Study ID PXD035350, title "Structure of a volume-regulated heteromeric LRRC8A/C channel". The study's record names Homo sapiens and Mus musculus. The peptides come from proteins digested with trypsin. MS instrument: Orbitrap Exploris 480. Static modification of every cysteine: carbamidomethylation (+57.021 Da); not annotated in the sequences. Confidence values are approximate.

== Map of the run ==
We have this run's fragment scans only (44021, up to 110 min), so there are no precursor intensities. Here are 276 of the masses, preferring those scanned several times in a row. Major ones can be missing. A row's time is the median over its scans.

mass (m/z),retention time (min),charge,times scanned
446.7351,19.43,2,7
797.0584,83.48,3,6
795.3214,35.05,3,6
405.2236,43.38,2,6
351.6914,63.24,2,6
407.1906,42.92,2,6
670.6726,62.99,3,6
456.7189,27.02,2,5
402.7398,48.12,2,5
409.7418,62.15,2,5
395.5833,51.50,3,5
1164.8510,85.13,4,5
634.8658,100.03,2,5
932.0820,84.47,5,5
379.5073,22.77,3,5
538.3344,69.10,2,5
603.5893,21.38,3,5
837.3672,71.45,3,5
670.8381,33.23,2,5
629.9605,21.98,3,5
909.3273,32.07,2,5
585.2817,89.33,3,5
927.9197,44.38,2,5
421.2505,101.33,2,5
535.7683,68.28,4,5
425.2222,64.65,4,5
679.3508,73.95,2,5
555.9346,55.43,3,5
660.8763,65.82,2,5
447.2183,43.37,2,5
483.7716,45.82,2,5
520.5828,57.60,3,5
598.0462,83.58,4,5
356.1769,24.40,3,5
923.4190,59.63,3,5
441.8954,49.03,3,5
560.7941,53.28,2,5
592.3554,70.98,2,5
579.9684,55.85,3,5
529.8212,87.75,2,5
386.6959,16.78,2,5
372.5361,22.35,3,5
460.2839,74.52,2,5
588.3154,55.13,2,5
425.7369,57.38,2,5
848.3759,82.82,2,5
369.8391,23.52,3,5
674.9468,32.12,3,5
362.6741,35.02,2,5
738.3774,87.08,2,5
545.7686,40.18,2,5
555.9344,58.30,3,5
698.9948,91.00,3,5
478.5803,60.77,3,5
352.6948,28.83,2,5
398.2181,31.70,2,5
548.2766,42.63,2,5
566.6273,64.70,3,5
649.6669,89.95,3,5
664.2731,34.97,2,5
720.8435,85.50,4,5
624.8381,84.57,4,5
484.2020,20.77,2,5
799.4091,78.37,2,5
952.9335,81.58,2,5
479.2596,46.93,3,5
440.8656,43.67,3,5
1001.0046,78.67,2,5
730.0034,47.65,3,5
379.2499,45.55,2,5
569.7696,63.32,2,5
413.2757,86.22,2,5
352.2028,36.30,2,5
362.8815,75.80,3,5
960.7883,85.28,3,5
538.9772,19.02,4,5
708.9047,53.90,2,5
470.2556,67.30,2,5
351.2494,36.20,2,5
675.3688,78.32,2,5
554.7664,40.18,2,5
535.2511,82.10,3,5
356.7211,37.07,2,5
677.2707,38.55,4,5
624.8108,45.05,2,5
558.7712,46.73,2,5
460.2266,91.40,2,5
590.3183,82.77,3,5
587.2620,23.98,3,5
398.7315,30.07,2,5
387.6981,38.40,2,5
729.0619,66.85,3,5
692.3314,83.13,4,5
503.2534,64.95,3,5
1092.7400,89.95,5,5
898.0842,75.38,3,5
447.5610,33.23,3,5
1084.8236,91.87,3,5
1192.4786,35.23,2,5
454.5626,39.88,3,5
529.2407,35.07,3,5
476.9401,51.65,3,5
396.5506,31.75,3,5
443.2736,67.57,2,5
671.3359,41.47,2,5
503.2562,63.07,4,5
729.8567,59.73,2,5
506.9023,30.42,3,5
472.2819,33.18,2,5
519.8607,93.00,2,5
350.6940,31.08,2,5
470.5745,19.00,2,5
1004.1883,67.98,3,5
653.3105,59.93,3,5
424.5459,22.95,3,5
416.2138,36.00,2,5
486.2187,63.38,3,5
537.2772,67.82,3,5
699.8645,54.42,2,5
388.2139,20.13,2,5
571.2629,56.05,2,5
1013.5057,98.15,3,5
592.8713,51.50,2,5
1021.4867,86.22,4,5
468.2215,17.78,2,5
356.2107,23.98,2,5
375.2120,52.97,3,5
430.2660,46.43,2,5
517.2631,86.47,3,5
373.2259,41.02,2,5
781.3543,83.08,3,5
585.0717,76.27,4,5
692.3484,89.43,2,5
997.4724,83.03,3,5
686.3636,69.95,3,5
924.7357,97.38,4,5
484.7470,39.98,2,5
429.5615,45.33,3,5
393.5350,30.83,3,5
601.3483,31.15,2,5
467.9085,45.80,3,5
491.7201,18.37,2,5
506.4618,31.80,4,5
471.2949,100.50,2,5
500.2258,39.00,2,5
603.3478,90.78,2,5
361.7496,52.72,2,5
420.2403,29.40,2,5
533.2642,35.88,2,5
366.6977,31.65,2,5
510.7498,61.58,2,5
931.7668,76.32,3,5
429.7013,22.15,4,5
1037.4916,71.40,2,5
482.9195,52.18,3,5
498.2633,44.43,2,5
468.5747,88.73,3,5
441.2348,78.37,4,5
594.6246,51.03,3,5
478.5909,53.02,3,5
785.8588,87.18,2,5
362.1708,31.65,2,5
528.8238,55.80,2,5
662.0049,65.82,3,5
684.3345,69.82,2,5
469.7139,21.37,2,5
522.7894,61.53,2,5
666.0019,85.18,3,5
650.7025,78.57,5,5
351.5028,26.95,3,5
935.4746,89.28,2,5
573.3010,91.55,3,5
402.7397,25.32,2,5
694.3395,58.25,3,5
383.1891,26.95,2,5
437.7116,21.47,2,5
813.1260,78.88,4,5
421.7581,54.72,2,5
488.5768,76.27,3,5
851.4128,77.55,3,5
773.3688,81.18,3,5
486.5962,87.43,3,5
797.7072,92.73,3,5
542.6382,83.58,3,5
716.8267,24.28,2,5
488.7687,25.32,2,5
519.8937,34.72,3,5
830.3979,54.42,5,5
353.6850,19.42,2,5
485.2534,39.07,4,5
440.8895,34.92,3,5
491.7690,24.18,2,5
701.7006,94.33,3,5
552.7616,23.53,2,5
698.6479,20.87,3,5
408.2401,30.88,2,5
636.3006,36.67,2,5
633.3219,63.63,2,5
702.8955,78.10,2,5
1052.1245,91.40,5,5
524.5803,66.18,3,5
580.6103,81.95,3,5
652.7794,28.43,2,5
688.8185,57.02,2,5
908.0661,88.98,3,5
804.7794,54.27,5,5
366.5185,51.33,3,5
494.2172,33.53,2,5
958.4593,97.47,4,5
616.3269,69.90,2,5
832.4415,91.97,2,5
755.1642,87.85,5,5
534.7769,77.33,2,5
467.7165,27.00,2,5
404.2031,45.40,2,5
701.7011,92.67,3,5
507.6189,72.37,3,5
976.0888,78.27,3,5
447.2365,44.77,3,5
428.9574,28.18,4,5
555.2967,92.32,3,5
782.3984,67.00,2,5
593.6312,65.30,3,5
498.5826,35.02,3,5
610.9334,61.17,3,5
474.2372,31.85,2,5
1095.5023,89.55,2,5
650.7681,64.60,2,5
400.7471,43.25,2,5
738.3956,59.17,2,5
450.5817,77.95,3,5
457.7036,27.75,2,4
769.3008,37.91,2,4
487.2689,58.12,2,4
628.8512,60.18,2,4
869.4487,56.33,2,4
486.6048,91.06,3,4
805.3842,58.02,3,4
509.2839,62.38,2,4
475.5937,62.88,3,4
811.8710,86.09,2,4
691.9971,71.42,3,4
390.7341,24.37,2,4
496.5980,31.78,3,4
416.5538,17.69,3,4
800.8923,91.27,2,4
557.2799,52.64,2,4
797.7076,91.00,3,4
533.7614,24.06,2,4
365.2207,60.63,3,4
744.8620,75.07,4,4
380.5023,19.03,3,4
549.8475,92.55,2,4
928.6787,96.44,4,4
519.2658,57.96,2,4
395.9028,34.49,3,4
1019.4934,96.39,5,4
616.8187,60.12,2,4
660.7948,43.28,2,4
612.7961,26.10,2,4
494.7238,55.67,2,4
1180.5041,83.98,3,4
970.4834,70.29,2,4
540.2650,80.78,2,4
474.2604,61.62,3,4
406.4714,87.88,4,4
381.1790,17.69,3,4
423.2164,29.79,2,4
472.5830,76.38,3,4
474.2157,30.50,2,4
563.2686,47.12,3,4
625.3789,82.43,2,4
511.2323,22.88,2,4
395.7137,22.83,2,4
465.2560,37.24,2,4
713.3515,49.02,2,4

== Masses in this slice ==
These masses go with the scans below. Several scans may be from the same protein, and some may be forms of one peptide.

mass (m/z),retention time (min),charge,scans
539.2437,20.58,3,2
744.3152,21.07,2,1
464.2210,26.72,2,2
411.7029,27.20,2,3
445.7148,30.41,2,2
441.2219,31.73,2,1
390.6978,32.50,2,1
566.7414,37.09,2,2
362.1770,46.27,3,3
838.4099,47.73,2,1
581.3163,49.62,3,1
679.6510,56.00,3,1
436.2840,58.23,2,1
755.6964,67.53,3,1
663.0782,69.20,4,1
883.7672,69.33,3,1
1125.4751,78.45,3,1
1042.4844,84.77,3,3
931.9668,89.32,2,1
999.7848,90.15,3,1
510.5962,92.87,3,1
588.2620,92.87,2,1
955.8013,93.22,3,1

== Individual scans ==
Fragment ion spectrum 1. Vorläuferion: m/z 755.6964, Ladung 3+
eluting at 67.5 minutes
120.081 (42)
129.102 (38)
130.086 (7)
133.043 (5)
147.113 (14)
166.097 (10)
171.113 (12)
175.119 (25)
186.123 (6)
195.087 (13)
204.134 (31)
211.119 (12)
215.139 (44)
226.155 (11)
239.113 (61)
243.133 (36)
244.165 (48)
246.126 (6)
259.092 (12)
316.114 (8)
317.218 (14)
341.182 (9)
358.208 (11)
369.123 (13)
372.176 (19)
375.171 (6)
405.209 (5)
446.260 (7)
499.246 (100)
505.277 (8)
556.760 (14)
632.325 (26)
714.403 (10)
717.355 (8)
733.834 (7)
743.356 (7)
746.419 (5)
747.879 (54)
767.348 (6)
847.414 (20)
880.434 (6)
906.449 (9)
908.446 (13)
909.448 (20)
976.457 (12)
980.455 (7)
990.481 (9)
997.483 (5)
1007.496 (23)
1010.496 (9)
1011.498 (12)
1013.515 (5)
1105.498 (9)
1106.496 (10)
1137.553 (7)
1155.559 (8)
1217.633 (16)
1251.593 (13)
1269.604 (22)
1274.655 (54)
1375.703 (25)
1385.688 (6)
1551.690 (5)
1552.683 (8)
Match: IEEIKTPDSFEESQGEEIGK (confidence 99%)
Source protein: F-actin-uncapping protein LRRC16A (CARMIL1, Q5VZK9)
Identified fragments: y1 (147.113); y2 (204.134); y3 (317.218); y4 (446.260); y6 (632.325); y8 (847.414); y9 (976.457); y10 (1105.498); y14 (1551.690); b2 (243.133); b3 (372.176); b6 (714.403); b9 (1013.515); y1-H2O (129.102); y1-NH3 (130.086); y2-H2O (186.123); y7-NH3 (743.356); b8-NH3 (909.448); a2 (215.139); int(GEE) (316.114); F immonium (120.081); y10 isotope (1106.496); y14 isotope (1552.683)

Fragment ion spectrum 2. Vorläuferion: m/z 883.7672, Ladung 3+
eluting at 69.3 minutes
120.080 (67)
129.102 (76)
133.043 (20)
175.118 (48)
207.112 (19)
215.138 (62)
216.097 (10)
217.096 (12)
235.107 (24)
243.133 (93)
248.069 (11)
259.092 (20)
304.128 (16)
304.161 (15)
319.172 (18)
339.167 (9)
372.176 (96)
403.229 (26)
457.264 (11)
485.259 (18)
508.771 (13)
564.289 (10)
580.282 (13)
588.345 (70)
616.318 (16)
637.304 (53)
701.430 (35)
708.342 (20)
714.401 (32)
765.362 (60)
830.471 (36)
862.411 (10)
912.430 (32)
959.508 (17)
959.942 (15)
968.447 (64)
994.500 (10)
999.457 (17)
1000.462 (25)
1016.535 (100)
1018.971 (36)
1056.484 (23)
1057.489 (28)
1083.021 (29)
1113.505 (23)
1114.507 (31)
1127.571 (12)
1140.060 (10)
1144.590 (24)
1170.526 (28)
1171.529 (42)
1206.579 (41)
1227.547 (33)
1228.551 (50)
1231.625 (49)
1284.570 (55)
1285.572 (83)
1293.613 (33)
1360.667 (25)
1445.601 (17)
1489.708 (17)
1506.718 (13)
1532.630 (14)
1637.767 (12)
Against scan 1, this peptide measures about 384.21 Da heavier. The peaks in common include that scan's b2, b3 and b6. Moved by the same mass: that scan's y2 to 588.345 (y5 here), y3 to 701.430 (y6 here), y4 to 830.471 (y7 here), y6 to 1016.535 (y9 here), y8 to 1231.625 (y11 here).
Match: IEEIKTPDSFEESQGEEIGKVER (confidence 99%)
Source protein: F-actin-uncapping protein LRRC16A (CARMIL1, Q5VZK9)
Identified fragments: y1 (175.118); y2 (304.161); y3 (403.229); y5 (588.345); y6 (701.430); y7 (830.471); y8 (959.508); y9 (1016.535); y9++ (508.771); y10 (1144.590); y11 (1231.625); y11++ (616.318); y12 (1360.667); y13 (1489.708); y15++ (862.411); y17++ (968.447); y18++ (1018.971); y19++ (1083.021); b2 (243.133); b3 (372.176); b4 (485.259); b6 (714.401); y10-NH3 (1127.571); y10-NH3++ (564.289); y17-NH3++ (959.942); a2 (215.138); a4 (457.264); int(SQ) (216.097); int(EE) (259.092); F immonium (120.080)
Likely interfering peptide: FSSCGGGGGSFGAGGGFGSR [z=2] - b2 (235.107); y3 (319.172); y6 (580.282); y7 (637.304); y8 (708.342); y9 (765.362); y10 (912.430); y11 (999.457); y12 (1056.484); y13 (1113.505); y14 (1170.526); y15 (1227.547); y16 (1284.570)

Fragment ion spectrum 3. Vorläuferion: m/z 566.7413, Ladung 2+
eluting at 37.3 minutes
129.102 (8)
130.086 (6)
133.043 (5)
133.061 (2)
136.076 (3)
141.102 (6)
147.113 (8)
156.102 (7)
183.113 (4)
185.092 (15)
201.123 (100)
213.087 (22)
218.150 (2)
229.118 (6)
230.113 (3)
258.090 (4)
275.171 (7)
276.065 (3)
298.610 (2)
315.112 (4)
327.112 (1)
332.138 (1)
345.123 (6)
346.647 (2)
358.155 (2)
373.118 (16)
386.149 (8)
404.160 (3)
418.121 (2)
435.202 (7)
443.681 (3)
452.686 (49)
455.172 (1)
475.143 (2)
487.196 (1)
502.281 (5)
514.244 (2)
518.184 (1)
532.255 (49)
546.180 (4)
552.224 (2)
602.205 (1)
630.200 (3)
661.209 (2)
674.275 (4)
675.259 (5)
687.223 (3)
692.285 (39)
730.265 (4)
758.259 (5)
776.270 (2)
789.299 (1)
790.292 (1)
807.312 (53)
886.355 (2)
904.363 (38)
Match: DIPDCPCGAK (confidence 99%)
Source protein: Programmed cell death protein 2 (PDCD2, Q16342)
Identified fragments: y1 (147.113); y2 (218.150); y3 (275.171); y4 (435.202); y5 (532.255); y6 (692.285); y6++ (346.647); y7 (807.312); y7++ (404.160); y8 (904.363); y8++ (452.686); b2 (229.118); y1-H2O (129.102); y1-NH3 (130.086); y6-NH3 (675.259); y7-H2O (789.299); y7-NH3 (790.292); y8-H2O (886.355); y8-H2O++ (443.681); a2 (201.123); int(PD-CO) (185.092); int(PD) (213.087); int(CP) (258.090); int(DC) (276.065); int(PCG) (315.112); int(PDC) (373.118); int(PCGA) (386.149); int(CPC) (418.121); int(CPCG) (475.143); int(PDCPC) (630.200); int(PDCPCG) (687.223); C(cam) immonium (133.043)

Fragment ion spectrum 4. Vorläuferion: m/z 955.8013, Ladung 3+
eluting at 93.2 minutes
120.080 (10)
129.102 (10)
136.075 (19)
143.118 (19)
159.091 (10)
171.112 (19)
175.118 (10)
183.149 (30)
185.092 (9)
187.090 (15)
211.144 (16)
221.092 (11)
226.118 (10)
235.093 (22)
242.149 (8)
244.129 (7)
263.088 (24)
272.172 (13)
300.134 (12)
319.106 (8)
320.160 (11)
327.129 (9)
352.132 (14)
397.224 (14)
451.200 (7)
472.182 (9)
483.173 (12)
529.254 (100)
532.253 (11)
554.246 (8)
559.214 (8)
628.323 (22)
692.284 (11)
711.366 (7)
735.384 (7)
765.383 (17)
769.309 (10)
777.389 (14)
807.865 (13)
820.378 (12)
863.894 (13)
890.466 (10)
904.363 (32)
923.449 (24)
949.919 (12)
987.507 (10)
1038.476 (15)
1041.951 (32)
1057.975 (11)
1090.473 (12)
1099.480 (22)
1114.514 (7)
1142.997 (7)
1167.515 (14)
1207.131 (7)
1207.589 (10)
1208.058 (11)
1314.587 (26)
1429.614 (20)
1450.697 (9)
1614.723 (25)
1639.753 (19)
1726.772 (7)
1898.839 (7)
Against scan 3, this peptide measures about 1732.91 Da heavier. The peaks in common include that scan's y5, y6 and y8.
Match: GIAPIWISGENIPQEKDIPDCPCGAK (confidence 90%)
Source protein: Programmed cell death protein 2 (PDCD2, Q16342)
Identified fragments: y5 (532.253); y6 (692.284); y8 (904.363); y14 (1614.723); y14++ (807.865); y19++ (1057.975); y20++ (1114.514); b2 (171.112); b3 (242.149); y1-H2O (129.102); b22-NH3++ (1207.589); a2 (143.118); W immonium (159.091)
Likely interfering peptide: M(ox)MYGVSPWGDSPIDFEDSAHVPCPR [z=3] - y1 (175.118); y2 (272.172); y4 (529.254); y5 (628.323); y6 (765.383); y8 (923.449); y9 (1038.476); y10 (1167.515); y11 (1314.587); y12 (1429.614); y14 (1639.753); y15 (1726.772); y17 (1898.839)

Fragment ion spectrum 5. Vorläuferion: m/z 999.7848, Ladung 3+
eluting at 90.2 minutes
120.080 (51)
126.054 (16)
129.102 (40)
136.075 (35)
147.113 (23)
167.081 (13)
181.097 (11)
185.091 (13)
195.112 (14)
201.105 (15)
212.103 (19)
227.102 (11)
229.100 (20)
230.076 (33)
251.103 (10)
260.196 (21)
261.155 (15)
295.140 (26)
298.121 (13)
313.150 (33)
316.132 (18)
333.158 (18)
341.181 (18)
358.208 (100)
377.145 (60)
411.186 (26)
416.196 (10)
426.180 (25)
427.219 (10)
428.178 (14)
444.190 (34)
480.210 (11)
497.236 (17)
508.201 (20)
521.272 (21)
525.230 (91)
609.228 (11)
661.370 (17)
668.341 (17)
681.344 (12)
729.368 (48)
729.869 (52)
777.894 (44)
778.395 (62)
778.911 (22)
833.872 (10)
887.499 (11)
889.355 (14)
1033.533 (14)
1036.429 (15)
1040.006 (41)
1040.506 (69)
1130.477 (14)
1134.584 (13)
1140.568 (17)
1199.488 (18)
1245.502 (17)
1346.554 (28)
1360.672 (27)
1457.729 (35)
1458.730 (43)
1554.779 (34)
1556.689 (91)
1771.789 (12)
Match: NDFYSYEPPSENPPPETGESVCLQLK (confidence 90%)
Source protein: Programmed cell death protein 2 (PDCD2, Q16342)
Identified fragments: y1 (147.113); y2 (260.196); y5 (661.370); y9 (1033.533); y10 (1134.584); y12 (1360.672); y13 (1457.729); y13++ (729.368); y14 (1554.779); y14++ (777.894); y19++ (1040.006); b2 (230.076); b3 (377.145); y1-H2O (129.102); b5-H2O (609.228); int(EPPS) (411.186); int(PSEN) (428.178); int(PPSEN) (525.230); F immonium (120.080); Y immonium (136.075); y13++ isotope (729.869); y14++ isotope (778.395); y19++ isotope (1040.506); y13 isotope (1458.730)

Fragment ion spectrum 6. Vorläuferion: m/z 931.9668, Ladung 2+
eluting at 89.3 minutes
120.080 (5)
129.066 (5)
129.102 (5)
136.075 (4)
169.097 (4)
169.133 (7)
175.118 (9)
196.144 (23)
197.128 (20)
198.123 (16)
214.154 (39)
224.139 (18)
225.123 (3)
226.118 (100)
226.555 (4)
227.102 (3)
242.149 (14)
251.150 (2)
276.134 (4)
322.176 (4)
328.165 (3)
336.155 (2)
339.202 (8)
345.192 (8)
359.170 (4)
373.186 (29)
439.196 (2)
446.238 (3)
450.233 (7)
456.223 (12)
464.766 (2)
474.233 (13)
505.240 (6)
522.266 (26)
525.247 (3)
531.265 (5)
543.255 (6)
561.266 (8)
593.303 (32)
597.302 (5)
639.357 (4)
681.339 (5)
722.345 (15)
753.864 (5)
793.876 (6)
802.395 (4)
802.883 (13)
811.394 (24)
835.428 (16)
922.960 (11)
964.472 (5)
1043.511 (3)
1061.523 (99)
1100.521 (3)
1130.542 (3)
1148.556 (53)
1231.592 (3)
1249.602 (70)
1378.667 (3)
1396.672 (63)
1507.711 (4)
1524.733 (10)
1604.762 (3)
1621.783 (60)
Match: QLPQFTSPELEAPYSR (confidence 99%)
Source protein: Vacuolar fusion protein MON1 homolog B (MON1B, Q7L1V2)
Identified fragments: y1 (175.118); y4 (522.266); y5 (593.303); y6 (722.345); y7 (835.428); y8 (964.472); y9 (1061.523); y9++ (531.265); y10 (1148.556); y11 (1249.602); y12 (1396.672); y13 (1524.733); y14 (1621.783); y14++ (811.394); b2 (242.149); b3 (339.202); y4-NH3 (505.240); y9-H2O (1043.511); y10-H2O (1130.542); y11-H2O (1231.592); y12-H2O (1378.667); y13-NH3 (1507.711); y13-H2O++ (753.864); y14-NH3 (1604.762); y14-NH3++ (802.883); b2-H2O (224.139); b2-NH3 (225.123); b3-NH3 (322.176); b4-NH3 (450.233); b5-NH3 (597.302); a2 (214.154); p-H2O++ (922.960); int(AP) (169.097); int(PQ-CO) (198.123); int(PQ) (226.118); int(PE) (227.102); int(QF) (276.134); int(FTS) (336.155); int(PQF) (373.186); int(PQFT) (474.233); int(PQFTS) (561.266); F immonium (120.080); Y immonium (136.075)

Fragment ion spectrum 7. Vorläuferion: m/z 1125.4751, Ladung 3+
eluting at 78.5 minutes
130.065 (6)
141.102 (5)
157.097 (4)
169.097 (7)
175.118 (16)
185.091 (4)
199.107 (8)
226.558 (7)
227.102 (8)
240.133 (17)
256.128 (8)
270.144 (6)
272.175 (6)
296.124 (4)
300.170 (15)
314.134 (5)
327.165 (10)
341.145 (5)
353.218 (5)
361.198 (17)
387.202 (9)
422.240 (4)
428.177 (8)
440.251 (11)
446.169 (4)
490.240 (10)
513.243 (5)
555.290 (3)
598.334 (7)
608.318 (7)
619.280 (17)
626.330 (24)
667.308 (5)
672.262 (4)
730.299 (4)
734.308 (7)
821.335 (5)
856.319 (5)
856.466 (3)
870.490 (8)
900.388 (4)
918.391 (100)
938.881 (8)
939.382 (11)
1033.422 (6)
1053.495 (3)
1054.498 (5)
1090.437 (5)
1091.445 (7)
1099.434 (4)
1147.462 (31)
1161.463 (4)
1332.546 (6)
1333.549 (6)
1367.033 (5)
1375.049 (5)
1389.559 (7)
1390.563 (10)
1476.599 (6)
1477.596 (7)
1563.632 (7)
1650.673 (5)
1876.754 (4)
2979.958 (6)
Match: LWSPAAPENSPTCSPESSSGGQGGDPSDEEWR (confidence 99%)
Source protein: Vacuolar fusion protein MON1 homolog B (MON1B, Q7L1V2)
Identified fragments: y1 (175.118); y2 (361.198); y3 (490.240); y4 (619.280); y5 (734.308); y6 (821.335); y7 (918.391); y8 (1033.422); y9 (1090.437); y10 (1147.462); y12 (1332.546); y13 (1389.559); y14 (1476.599); y15 (1563.632); y16 (1650.673); y18 (1876.754); y18++ (938.881); y22++ (1161.463); y26++ (1375.049); b2 (300.170); b3 (387.202); b5 (555.290); b6 (626.330); b10 (1053.495); y7-H2O (900.388); b6-H2O (608.318); a2 (272.175); a6 (598.334); int(PA-CO) (141.102); int(SP-CO) (157.097); int(PA) (169.097); int(SP) (185.091); int(PT) (199.107); int(PE) (227.102); int(PAA) (240.133); int(SPA) (256.128); int(SPE-H2O) (296.124); int(SPE) (314.134); int(SPAA) (327.165); int(PEN) (341.145); int(PENS) (428.177); int(SPTC) (446.169); int(PTCSPE) (672.262); y18++ isotope (939.382); y9 isotope (1091.445); y12 isotope (1333.549); y13 isotope (1390.563); y14 isotope (1477.596)

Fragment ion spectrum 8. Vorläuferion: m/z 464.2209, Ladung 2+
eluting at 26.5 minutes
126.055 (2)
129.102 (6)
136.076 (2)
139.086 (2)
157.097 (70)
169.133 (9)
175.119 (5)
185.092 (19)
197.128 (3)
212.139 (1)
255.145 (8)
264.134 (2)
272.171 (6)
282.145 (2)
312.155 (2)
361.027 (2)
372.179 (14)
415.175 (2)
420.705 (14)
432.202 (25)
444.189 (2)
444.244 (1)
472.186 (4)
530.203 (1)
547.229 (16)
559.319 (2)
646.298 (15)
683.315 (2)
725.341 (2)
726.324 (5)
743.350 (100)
Match: SPPVDCPR (confidence 99%)
Source protein: F-actin-uncapping protein LRRC16A (CARMIL1, Q5VZK9)
Identified fragments: y1 (175.119); y2 (272.171); y3 (432.202); y4 (547.229); y5 (646.298); y6 (743.350); y6++ (372.179); y7++ (420.705); b2 (185.092); b3 (282.145); y2-NH3 (255.145); y3-NH3 (415.175); y4-NH3 (530.203); y6-H2O (725.341); y6-NH3 (726.324); b3-H2O (264.134); a2 (157.097); int(PV-CO) (169.133); int(PV) (197.128); int(PVD) (312.155); int(PVDC) (472.186)

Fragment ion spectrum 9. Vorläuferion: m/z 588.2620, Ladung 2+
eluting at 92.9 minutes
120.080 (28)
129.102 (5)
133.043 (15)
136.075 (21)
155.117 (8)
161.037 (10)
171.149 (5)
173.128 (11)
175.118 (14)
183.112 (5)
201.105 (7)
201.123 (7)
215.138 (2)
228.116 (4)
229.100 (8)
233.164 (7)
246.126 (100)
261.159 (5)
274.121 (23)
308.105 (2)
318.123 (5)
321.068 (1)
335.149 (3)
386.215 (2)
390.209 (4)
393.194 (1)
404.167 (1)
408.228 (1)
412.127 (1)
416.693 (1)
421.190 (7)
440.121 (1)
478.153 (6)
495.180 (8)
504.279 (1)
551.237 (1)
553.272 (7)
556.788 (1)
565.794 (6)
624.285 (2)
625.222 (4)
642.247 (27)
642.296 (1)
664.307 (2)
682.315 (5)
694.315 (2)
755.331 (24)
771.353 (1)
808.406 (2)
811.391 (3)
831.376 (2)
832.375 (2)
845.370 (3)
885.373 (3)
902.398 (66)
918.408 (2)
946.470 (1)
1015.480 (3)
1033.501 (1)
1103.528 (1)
Match: CIFLFCCR (confidence 99%)
Source protein: Programmed cell death protein 2 (PDCD2, Q16342)
Identified fragments: y1 (175.118); y2 (335.149); y3 (495.180); y4 (642.247); y5 (755.331); y6 (902.398); y7 (1015.480); b2 (274.121); b3 (421.190); y2-NH3 (318.123); y3-NH3 (478.153); y4-NH3 (625.222); y6-NH3 (885.373); a1 (133.043); a2 (246.126); a3 (393.194); int(IF-CO) (233.164); int(IF) (261.159); int(FC) (308.105); int(CC) (321.068); int(FLF) (408.228); F immonium (120.080)

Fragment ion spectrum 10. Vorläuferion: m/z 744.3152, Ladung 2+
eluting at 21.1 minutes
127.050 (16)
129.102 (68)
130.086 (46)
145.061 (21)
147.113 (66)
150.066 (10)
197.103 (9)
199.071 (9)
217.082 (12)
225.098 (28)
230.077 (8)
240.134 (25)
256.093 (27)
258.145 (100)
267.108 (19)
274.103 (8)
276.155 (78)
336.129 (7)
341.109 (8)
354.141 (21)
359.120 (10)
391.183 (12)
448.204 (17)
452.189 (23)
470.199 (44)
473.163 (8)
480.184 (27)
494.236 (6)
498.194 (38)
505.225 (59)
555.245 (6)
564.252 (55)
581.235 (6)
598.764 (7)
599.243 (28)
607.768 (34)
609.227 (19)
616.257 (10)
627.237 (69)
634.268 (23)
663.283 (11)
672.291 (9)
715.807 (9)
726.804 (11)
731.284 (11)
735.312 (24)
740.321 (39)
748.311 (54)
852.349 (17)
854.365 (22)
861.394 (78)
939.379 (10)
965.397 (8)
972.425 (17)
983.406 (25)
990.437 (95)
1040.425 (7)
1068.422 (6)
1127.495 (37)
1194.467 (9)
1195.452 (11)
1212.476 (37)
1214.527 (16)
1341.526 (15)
Match: GSESHELNEGGDEK (confidence 99%)
Source protein: F-actin-uncapping protein LRRC16A (CARMIL1, Q5VZK9)
Identified fragments: y1 (147.113); y2 (276.155); y3 (391.183); y4 (448.204); y5 (505.225); y6 (634.268); y7 (748.311); y8 (861.394); y9 (990.437); y10 (1127.495); y10++ (564.252); y11 (1214.527); y11++ (607.768); y12++ (672.291); y13++ (715.807); b2 (145.061); b3 (274.103); b5 (498.194); b6 (627.237); b7 (740.321); b8 (854.365); b9 (983.406); b10 (1040.425); b12 (1212.476); b13 (1341.526); y1-H2O (129.102); y1-NH3 (130.086); y2-H2O (258.145); y6-H2O (616.257); y7-NH3 (731.284); y9-H2O (972.425); y10-H2O++ (555.245); y11-H2O++ (598.764); y12-H2O++ (663.283); b2-H2O (127.050); b3-H2O (256.093); b5-H2O (480.184); b6-H2O (609.227); b9-H2O (965.397); b12-H2O (1194.467); b12-NH3 (1195.452); a5 (470.199); a6 (599.243); p-H2O++ (735.312); int(SH-CO) (197.103); int(SE-H2O) (199.071); int(SE) (217.082); int(SH) (225.098); int(GGD) (230.077); int(HE) (267.108); int(ESH-H2O) (336.129); int(ESH) (354.141); int(EGGD) (359.120); int(HELN) (494.236)

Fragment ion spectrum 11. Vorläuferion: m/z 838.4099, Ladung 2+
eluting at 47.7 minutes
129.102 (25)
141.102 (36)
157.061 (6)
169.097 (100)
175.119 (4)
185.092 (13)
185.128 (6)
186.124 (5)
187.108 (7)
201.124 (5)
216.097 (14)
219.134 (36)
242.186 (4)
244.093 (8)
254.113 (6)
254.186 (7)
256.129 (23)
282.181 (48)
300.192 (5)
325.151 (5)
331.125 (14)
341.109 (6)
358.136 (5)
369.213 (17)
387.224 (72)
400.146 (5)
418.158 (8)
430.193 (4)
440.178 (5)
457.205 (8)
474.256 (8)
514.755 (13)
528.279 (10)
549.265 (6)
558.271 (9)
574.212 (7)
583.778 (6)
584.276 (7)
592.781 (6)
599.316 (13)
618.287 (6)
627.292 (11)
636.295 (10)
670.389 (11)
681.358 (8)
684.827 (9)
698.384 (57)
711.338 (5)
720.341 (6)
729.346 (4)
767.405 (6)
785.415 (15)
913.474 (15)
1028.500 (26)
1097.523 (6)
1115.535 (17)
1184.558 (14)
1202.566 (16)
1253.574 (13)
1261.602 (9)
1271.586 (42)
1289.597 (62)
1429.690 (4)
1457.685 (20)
Match: KLGNDAVSQDSSSPALS (confidence 99%)
Source protein: F-actin-uncapping protein LRRC16A (CARMIL1, Q5VZK9)
Identified fragments: y2 (219.134); y4 (387.224); y5 (474.256); b2 (242.186); b5 (528.279); b6 (599.316); b7 (698.384); b8 (785.415); b9 (913.474); b10 (1028.500); b10++ (514.755); b11 (1115.535); b11++ (558.271); b12 (1202.566); b13 (1289.597); b15 (1457.685); b15++ (729.346); y2-H2O (201.124); y4-H2O (369.213); b3-NH3 (282.181); b7-NH3 (681.358); b8-H2O (767.405); b11-H2O (1097.523); b11-H2O++ (549.265); b12-H2O (1184.558); b12-H2O++ (592.781); b13-H2O (1271.586); b13-H2O++ (636.295); b14-H2O++ (684.827); b15-H2O++ (720.341); a7 (670.389); a13 (1261.602); a15 (1429.690); int(PA-CO) (141.102); int(PA) (169.097); int(SP) (185.092); int(AL) (185.128); int(VS) (187.108); int(SQ) (216.097); int(QD) (244.093); int(SPA) (256.129); int(SQD) (331.125); int(GNDA) (358.136); int(SQDS) (418.158); int(VSQD) (430.193)

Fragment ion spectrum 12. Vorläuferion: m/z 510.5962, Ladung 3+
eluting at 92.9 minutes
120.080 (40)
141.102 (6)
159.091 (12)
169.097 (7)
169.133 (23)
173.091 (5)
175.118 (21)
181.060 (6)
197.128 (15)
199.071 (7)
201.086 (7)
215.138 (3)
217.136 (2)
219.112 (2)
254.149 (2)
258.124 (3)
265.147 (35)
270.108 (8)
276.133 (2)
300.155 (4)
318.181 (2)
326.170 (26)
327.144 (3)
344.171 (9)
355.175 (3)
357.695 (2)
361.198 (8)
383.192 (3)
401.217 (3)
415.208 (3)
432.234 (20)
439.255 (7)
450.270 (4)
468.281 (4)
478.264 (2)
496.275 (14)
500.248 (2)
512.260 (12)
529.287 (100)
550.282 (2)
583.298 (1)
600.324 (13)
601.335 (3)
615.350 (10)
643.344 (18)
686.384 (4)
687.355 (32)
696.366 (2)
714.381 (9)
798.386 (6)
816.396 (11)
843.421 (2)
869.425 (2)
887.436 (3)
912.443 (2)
Match: PVELGFAESAPAWR (confidence 99%)
Source protein: Programmed cell death protein 2 (PDCD2, Q16342)
Identified fragments: y1 (175.118); y2 (361.198); y3 (432.234); y4 (529.287); y4++ (265.147); y5 (600.324); y6 (687.355); y7 (816.396); y8 (887.436); b2 (197.128); b3 (326.170); b4 (439.255); b5 (496.275); b6 (643.344); b7 (714.381); b8 (843.421); y2-NH3 (344.171); y3-NH3 (415.208); y4-NH3 (512.260); y5-NH3 (583.298); y7-H2O (798.386); y8-H2O (869.425); b5-H2O (478.264); b7-H2O (696.366); b9-H2O (912.443); a2 (169.133); a5 (468.281); a6 (615.350); a7 (686.384); int(AP-CO) (141.102); int(AP) (169.097); int(AE-CO) (173.091); int(AE) (201.086); int(FA) (219.112); int(AW) (258.124); int(GFA) (276.133); int(ELG) (300.155); int(LGF) (318.181); int(PAW) (355.175); F immonium (120.080); W immonium (159.091)

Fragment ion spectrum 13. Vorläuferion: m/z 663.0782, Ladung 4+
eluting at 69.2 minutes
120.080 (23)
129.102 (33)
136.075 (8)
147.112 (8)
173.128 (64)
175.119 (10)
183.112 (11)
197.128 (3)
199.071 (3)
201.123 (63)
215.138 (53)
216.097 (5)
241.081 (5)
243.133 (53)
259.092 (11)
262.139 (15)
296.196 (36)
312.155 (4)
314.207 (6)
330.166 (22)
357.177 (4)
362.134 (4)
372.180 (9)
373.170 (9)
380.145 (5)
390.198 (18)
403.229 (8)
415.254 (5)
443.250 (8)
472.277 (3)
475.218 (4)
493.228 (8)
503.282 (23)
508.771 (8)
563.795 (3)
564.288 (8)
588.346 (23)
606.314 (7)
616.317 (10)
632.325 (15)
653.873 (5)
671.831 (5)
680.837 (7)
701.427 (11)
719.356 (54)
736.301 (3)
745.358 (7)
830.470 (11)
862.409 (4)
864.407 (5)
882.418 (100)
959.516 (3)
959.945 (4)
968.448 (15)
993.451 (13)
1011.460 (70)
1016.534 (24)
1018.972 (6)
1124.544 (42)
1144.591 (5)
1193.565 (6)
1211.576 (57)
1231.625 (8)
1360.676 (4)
The same neutral mass as scan 2, in a different charge state and at about the same time. The peaks in common include scan 2's y9++, y10, y11, y11++, y12, y15++, y17++ and y18++.
Match: IEEIKTPDSFEESQGEEIGKVER (confidence 99%)
Source protein: F-actin-uncapping protein LRRC16A (CARMIL1, Q5VZK9)
Identified fragments: y1 (175.119); y3 (403.229); y5 (588.346); y6 (701.427); y7 (830.470); y8 (959.516); y9 (1016.534); y9++ (508.771); y10 (1144.591); y11 (1231.625); y11++ (616.317); y12 (1360.676); y12++ (680.837); y13++ (745.358); y15++ (862.409); y17++ (968.448); y18++ (1018.972); b2 (243.133); b3 (372.180); y10-H2O++ (563.795); y10-NH3++ (564.288); y12-H2O++ (671.831); a2 (215.138); int(EIKT) (472.277); F immonium (120.080)
Likely interfering peptide: ISLEYSELQDK [z=2] - y1 (147.112); b2 (201.123); y2 (262.139); b3 (314.207); y3 (390.198); b4 (443.250); y4 (503.282); b5 (606.314); y5 (632.325); y6 (719.356); y7 (882.418); y8 (1011.460); y9 (1124.544); y10 (1211.576)

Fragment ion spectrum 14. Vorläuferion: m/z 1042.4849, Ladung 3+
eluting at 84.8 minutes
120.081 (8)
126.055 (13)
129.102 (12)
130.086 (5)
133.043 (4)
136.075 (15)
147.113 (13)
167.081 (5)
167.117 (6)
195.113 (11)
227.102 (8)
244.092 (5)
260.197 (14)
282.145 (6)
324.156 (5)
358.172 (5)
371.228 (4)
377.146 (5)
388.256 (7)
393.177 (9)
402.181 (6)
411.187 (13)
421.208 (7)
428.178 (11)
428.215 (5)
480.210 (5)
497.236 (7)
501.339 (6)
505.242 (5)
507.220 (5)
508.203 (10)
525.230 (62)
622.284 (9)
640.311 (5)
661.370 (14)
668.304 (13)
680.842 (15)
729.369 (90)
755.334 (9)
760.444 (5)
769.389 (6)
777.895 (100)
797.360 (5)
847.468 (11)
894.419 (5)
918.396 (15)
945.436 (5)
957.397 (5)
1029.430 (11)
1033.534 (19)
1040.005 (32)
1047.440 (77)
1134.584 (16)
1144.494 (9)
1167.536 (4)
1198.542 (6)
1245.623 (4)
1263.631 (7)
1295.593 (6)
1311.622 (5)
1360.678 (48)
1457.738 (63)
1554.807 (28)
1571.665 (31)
Relative to scan 5, this peptide measures about 128.10 Da heavier. Recurring here: that scan's y5, y9, y10, y12, y13, y13++, y14++ and y19++. Shifted by that mass: that scan's b2 to 358.172 (b3 here), b3 to 505.242 (b4 here).
Match: KNDFYSYEPPSENPPPETGESVCLQLK (confidence 99%)
Source protein: Programmed cell death protein 2 (PDCD2, Q16342)
Identified fragments: y1 (147.113); y2 (260.197); y3 (388.256); y4 (501.339); y5 (661.370); y6 (760.444); y7 (847.468); y9 (1033.534); y10 (1134.584); y11 (1263.631); y12 (1360.678); y12++ (680.842); y13 (1457.738); y13++ (729.369); y14++ (777.895); y19++ (1040.005); b3 (358.172); b4 (505.242); b5 (668.304); b6 (755.334); b7 (918.396); b8 (1047.440); b9 (1144.494); b13 (1571.665); y1-H2O (129.102); y1-NH3 (130.086); y3-NH3 (371.228); y11-H2O (1245.623); y14-NH3++ (769.389); b8-H2O (1029.430); a5 (640.311); int(PP-CO) (167.117); int(PP) (195.113); int(EP) (227.102); int(EN) (244.092); int(PPS) (282.145); int(EPP) (324.156); int(NDF) (377.146); int(CLQ) (402.181); int(EPPS) (411.187); int(PPPE) (421.208); int(PSEN) (428.178); int(PPSEN) (525.230); int(PPSENP) (622.284); F immonium (120.081); C(cam) immonium (133.043); Y immonium (136.075)

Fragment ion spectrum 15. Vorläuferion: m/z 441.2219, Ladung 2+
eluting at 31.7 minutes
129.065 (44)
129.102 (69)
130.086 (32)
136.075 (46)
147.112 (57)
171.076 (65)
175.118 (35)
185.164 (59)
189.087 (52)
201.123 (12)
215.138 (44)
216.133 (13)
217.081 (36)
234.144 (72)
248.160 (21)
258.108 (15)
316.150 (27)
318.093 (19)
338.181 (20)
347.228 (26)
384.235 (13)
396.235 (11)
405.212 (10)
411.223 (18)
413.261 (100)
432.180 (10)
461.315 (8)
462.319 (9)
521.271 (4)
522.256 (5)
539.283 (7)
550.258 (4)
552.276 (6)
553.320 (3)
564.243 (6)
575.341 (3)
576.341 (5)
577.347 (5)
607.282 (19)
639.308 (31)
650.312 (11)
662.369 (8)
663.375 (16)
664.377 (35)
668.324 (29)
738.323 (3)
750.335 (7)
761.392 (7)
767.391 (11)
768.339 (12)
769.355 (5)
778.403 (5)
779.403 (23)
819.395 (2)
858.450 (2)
Match: LESFNGSK (confidence 95%)
Source protein: BRISC and BRCA1-A complex member 1 (BABAM1, Q9NWV8)
Identified fragments: y1 (147.112); y2 (234.144); y4 (405.212); y5 (552.276); y6 (639.308); y1-H2O (129.102); y1-NH3 (130.086); y2-H2O (216.133); y7-H2O (750.335); a2 (215.138)
Likely interfering peptide: LVEQYTK [z=2] - y2 (248.160); y3 (411.223); y4 (539.283); y5 (668.324); y6 (767.391)

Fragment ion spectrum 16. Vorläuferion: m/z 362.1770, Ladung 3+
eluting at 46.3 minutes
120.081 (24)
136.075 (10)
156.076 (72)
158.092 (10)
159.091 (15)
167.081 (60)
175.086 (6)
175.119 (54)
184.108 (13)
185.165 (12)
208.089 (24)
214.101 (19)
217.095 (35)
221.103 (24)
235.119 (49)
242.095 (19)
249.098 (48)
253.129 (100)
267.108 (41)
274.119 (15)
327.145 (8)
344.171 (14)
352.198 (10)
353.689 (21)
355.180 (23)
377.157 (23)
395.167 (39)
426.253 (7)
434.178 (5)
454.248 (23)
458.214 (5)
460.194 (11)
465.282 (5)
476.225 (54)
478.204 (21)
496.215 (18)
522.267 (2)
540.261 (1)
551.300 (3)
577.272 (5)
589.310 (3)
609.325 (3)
Match: EHQTLDWR (confidence 98%)
Source protein: Programmed cell death protein 2 (PDCD2, Q16342)
Identified fragments: y1 (175.119); y3 (476.225); y4 (589.310); b2 (267.108); b3 (395.167); b4 (496.215); y1-NH3 (158.092); y2-NH3 (344.171); y3-H2O (458.214); b2-H2O (249.098); b3-H2O (377.157); b4-H2O (478.204); W immonium (159.091)

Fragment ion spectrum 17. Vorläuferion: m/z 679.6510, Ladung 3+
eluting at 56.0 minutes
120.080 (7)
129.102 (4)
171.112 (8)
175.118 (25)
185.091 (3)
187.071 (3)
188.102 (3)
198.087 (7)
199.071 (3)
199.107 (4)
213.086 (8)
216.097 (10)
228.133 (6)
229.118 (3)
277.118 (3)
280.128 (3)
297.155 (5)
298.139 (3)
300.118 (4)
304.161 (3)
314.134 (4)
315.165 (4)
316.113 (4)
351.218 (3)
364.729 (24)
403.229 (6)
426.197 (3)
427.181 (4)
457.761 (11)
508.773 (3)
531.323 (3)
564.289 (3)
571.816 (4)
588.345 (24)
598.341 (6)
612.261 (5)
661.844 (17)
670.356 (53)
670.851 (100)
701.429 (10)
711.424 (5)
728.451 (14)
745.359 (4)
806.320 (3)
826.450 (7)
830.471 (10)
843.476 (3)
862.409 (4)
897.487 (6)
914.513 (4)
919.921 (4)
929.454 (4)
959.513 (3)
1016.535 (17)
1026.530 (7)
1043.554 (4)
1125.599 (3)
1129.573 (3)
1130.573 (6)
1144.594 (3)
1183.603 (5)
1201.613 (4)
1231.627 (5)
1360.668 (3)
Against scan 2, the neutral mass is about 612.35 Da lighter. Shared peaks include scan 2's y7, y8, y9, y9++, y10, y11, y12 and y15++.
Match: TPDSFEESQGEEIGKVER (confidence 99%)
Source protein: F-actin-uncapping protein LRRC16A (CARMIL1, Q5VZK9)
Identified fragments: y1 (175.118); y2 (304.161); y3 (403.229); y4 (531.323); y5 (588.345); y6 (701.429); y6++ (351.218); y7 (830.471); y8 (959.513); y9 (1016.535); y9++ (508.773); y10 (1144.594); y11 (1231.627); y12 (1360.668); y13++ (745.359); y15++ (862.409); y16++ (919.921); b2 (199.107); b3 (314.134); b7 (806.320); y10-NH3++ (564.289); a2 (171.112); int(PDS) (300.118); int(GEE) (316.113); F immonium (120.080)
Likely interfering peptide: QSVEADINGLRR [z=2] - b2 (216.097); b3 (315.165); y6 (728.451); y7 (843.476); y8 (914.513); y9 (1043.554); b11 (1183.603)

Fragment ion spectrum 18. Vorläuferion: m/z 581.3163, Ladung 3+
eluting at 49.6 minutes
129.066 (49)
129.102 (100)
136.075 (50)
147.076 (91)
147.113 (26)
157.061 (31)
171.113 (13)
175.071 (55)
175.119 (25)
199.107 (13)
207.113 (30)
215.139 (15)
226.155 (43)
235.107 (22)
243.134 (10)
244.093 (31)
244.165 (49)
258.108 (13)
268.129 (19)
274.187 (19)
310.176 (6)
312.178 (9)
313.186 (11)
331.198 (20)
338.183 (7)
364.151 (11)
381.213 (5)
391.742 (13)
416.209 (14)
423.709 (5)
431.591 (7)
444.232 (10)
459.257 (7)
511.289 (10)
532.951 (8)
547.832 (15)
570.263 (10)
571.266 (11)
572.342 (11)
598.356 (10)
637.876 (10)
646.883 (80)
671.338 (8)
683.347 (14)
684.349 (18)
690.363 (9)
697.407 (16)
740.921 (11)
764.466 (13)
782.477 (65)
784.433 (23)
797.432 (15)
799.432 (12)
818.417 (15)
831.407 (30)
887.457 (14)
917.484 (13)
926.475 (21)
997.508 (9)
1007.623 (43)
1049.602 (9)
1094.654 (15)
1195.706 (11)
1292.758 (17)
Match: SSSSTPTSPKPLLQSPK (confidence 99%)
Source protein: F-actin-uncapping protein LRRC16A (CARMIL1, Q5VZK9)
Identified fragments: y1 (147.113); y2 (244.165); y3 (331.198); y4 (459.257); y5 (572.342); y7 (782.477); y7++ (391.742); y9 (1007.623); y10 (1094.654); y10++ (547.832); y11 (1195.706); y11++ (598.356); y12 (1292.758); y12++ (646.883); y13++ (697.407); y14++ (740.921); y15++ (784.433); b2 (175.071); y1-H2O (129.102); y2-H2O (226.155); y3-H2O (313.186); y7-H2O (764.466); y12-H2O++ (637.876); b2-H2O (157.061); b3-H2O (244.093); a2 (147.076); int(TP-CO) (171.113); int(TP) (199.107); int(PTSPK) (511.289)

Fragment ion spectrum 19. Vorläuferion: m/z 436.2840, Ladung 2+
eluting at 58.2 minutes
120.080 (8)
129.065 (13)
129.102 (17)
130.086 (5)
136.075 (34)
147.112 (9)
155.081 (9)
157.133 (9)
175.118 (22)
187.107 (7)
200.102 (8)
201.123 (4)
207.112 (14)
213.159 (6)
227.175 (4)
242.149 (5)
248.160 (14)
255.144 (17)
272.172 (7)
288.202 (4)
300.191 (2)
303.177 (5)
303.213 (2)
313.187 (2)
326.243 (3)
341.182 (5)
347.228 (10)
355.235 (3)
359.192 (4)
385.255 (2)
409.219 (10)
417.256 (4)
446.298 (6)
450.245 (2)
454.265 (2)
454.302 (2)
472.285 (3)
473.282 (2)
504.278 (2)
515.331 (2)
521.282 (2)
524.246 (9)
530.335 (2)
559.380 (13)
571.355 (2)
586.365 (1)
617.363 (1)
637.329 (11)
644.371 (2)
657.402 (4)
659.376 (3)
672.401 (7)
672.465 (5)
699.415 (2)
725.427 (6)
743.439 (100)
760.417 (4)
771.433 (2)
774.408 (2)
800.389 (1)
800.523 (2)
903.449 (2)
Match: AGAILVVTK (confidence 99%)
Source protein: Vacuolar fusion protein MON1 homolog B (MON1B, Q7L1V2)
Identified fragments: y1 (147.112); y2 (248.160); y3 (347.228); y4 (446.298); y5 (559.380); y6 (672.465); y8 (800.523); b2 (129.065); b3 (200.102); b4 (313.187); y1-H2O (129.102); y1-NH3 (130.086)

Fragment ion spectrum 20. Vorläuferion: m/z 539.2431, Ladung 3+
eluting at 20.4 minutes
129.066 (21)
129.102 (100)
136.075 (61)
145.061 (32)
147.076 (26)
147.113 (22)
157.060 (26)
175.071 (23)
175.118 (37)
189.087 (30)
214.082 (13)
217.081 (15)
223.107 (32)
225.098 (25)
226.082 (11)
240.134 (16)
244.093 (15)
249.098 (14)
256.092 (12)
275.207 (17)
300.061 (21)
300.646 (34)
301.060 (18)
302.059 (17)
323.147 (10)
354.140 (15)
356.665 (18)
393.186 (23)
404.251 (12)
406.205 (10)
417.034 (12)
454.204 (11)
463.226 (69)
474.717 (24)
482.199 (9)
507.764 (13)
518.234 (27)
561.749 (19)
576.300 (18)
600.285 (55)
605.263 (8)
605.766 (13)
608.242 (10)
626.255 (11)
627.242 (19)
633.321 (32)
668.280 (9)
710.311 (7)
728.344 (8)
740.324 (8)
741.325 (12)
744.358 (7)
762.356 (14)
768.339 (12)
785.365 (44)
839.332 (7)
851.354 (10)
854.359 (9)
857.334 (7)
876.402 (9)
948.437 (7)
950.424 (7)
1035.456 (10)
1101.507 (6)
Relative to scan 10, this peptide measures about 128.09 Da heavier. The peaks in common include scan 10's b2, b6, b7, b8 and y1. Shifted by that mass: scan 10's y2 to 404.251 (y3 here), y4 to 576.300 (y5 here), y5 to 633.321 (y6 here), y6 to 762.356 (y7 here), y7 to 876.402 (y8 here).
Match: GSESHELNEGGDEKK (confidence 99%)
Source protein: F-actin-uncapping protein LRRC16A (CARMIL1, Q5VZK9)
Identified fragments: y1 (147.113); y2 (275.207); y3 (404.251); y5 (576.300); y6 (633.321); y7 (762.356); y8 (876.402); b2 (145.061); b6 (627.242); b7 (740.324); b8 (854.359); y1-H2O (129.102); y7-H2O (744.358); y10-NH3 (1101.507); b3-H2O (256.092)
Likely interfering peptide: SEQHGSSSGSSSSYGQHGSGSR [z=4] - y1 (175.118); b2 (217.081); y4 (406.205); y5 (463.226); b4 (482.199); y6 (600.285); b6 (626.255); y7 (728.344); y8 (785.365); b9 (857.334); y10 (1035.456)

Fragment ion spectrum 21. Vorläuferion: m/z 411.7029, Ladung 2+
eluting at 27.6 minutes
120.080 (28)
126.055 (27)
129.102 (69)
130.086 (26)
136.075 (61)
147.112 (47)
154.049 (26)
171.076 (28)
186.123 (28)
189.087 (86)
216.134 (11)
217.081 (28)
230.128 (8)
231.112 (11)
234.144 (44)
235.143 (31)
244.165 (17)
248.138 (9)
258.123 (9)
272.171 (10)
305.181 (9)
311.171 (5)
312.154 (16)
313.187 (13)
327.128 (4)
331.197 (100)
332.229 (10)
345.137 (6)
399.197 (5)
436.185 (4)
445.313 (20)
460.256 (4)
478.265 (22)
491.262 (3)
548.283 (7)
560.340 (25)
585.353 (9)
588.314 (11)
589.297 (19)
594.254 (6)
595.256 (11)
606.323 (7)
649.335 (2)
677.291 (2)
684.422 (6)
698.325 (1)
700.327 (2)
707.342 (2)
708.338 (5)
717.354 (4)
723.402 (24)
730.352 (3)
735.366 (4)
Match: SEQFPSK (confidence 99%)
Source protein: Programmed cell death protein 2 (PDCD2, Q16342)
Identified fragments: y1 (147.112); y2 (234.144); y3 (331.197); y4 (478.265); y5 (606.323); y6 (735.366); b2 (217.081); b3 (345.137); y1-H2O (129.102); y1-NH3 (130.086); y2-H2O (216.134); y3-H2O (313.187); y4-H2O (460.256); y5-H2O (588.314); y5-NH3 (589.297); y6-H2O (717.354); b3-H2O (327.128); a2 (189.087); F immonium (120.080)

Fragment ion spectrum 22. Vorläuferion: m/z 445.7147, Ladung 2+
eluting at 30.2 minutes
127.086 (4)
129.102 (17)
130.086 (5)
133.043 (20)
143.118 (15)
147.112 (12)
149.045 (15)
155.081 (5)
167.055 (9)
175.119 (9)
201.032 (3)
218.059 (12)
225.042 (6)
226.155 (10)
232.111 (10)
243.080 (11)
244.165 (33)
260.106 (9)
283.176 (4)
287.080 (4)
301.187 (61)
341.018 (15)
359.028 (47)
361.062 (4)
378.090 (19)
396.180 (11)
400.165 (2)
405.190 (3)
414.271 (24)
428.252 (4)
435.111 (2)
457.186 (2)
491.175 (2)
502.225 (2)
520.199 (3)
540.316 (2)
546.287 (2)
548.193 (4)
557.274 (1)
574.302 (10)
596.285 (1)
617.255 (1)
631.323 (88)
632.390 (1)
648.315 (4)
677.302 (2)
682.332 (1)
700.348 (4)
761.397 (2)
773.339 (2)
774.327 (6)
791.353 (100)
Match: VCGCLGPK (confidence 99%)
Source protein: Programmed cell death protein 2 (PDCD2, Q16342)
Identified fragments: y1 (147.112); y2 (244.165); y3 (301.187); y4 (414.271); y5 (574.302); y6 (631.323); y7 (791.353); y7++ (396.180); b2 (260.106); y1-H2O (129.102); y1-NH3 (130.086); y2-H2O (226.155); y3-H2O (283.176); y5-NH3 (557.274); y7-NH3 (774.327); a2 (232.111); int(GP-CO) (127.086); int(GP) (155.081); int(CG) (218.059); int(CGC) (378.090); int(CGCL) (491.175); C(cam) immonium (133.043)

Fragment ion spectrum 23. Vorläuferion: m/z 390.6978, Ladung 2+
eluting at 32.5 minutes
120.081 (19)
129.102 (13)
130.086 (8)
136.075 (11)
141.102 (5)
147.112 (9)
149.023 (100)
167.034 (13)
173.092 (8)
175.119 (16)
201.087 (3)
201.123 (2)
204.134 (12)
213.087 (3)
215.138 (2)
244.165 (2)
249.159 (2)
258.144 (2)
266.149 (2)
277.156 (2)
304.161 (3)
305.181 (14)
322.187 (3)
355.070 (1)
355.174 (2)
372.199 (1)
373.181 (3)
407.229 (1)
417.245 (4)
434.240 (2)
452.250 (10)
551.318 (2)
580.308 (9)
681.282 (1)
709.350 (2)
Match: AEQFASK (confidence 98%)
Source protein: Protein unc-79 homolog (UNC79, Q9P2D8)
Identified fragments: y1 (147.112); y3 (305.181); y4 (452.250); y5 (580.308); y6 (709.350); b2 (201.087); y1-H2O (129.102); y1-NH3 (130.086); y4-H2O (434.240); a2 (173.092); F immonium (120.081)

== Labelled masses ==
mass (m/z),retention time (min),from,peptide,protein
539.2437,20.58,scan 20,GSESHELNEGGDEKK,CARMIL1
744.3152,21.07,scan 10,GSESHELNEGGDEK,CARMIL1
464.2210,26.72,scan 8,SPPVDCPR,CARMIL1
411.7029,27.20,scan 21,SEQFPSK,PDCD2
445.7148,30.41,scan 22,VCGCLGPK,PDCD2
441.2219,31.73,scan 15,LESFNGSK,BABAM1
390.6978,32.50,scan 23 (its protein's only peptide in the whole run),AEQFASK,UNC79 (rests on one peptide)
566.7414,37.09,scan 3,DIPDCPCGAK,PDCD2
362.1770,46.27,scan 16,EHQTLDWR,PDCD2
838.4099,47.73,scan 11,KLGNDAVSQDSSSPALS,CARMIL1
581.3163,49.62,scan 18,SSSSTPTSPKPLLQSPK,CARMIL1
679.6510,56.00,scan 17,TPDSFEESQGEEIGKVER,CARMIL1
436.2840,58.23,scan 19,AGAILVVTK,MON1B
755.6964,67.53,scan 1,IEEIKTPDSFEESQGEEIGK,CARMIL1
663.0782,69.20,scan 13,IEEIKTPDSFEESQGEEIGKVER,CARMIL1
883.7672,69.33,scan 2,IEEIKTPDSFEESQGEEIGKVER,CARMIL1
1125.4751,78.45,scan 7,LWSPAAPENSPTCSPESSSGGQGGDPSDEEWR,MON1B
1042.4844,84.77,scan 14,KNDFYSYEPPSENPPPETGESVCLQLK,PDCD2
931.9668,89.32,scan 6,QLPQFTSPELEAPYSR,MON1B
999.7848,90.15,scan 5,NDFYSYEPPSENPPPETGESVCLQLK,PDCD2
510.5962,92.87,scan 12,PVELGFAESAPAWR,PDCD2
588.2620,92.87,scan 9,CIFLFCCR,PDCD2
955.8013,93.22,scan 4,GIAPIWISGENIPQEKDIPDCPCGAK,PDCD2

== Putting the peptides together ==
- Scans 1, 2, 8, 10, 11, 13, 17, 18 and 20: 8 peptides of F-actin-uncapping protein LRRC16A (CARMIL1, Q5VZK9). These scans cover residues 1046-1060, 1101-1108, 1123-1145, 1185-1201 and 1247-1263 of its 1371 residues.
- Scans 3, 4, 5, 9, 12, 14, 16, 21 and 22: 9 peptides of Programmed cell death protein 2 (PDCD2, Q16342). These scans cover residues 8-21, 24-30, 78-85, 103-129, 137-144, 158-165 and 261-286 of its 344 residues.
- Scans 6, 7 and 19: 3 peptides of Vacuolar fusion protein MON1 homolog B (MON1B, Q7L1V2). These scans cover residues 75-106, 426-441 and 499-507 of its 547 residues.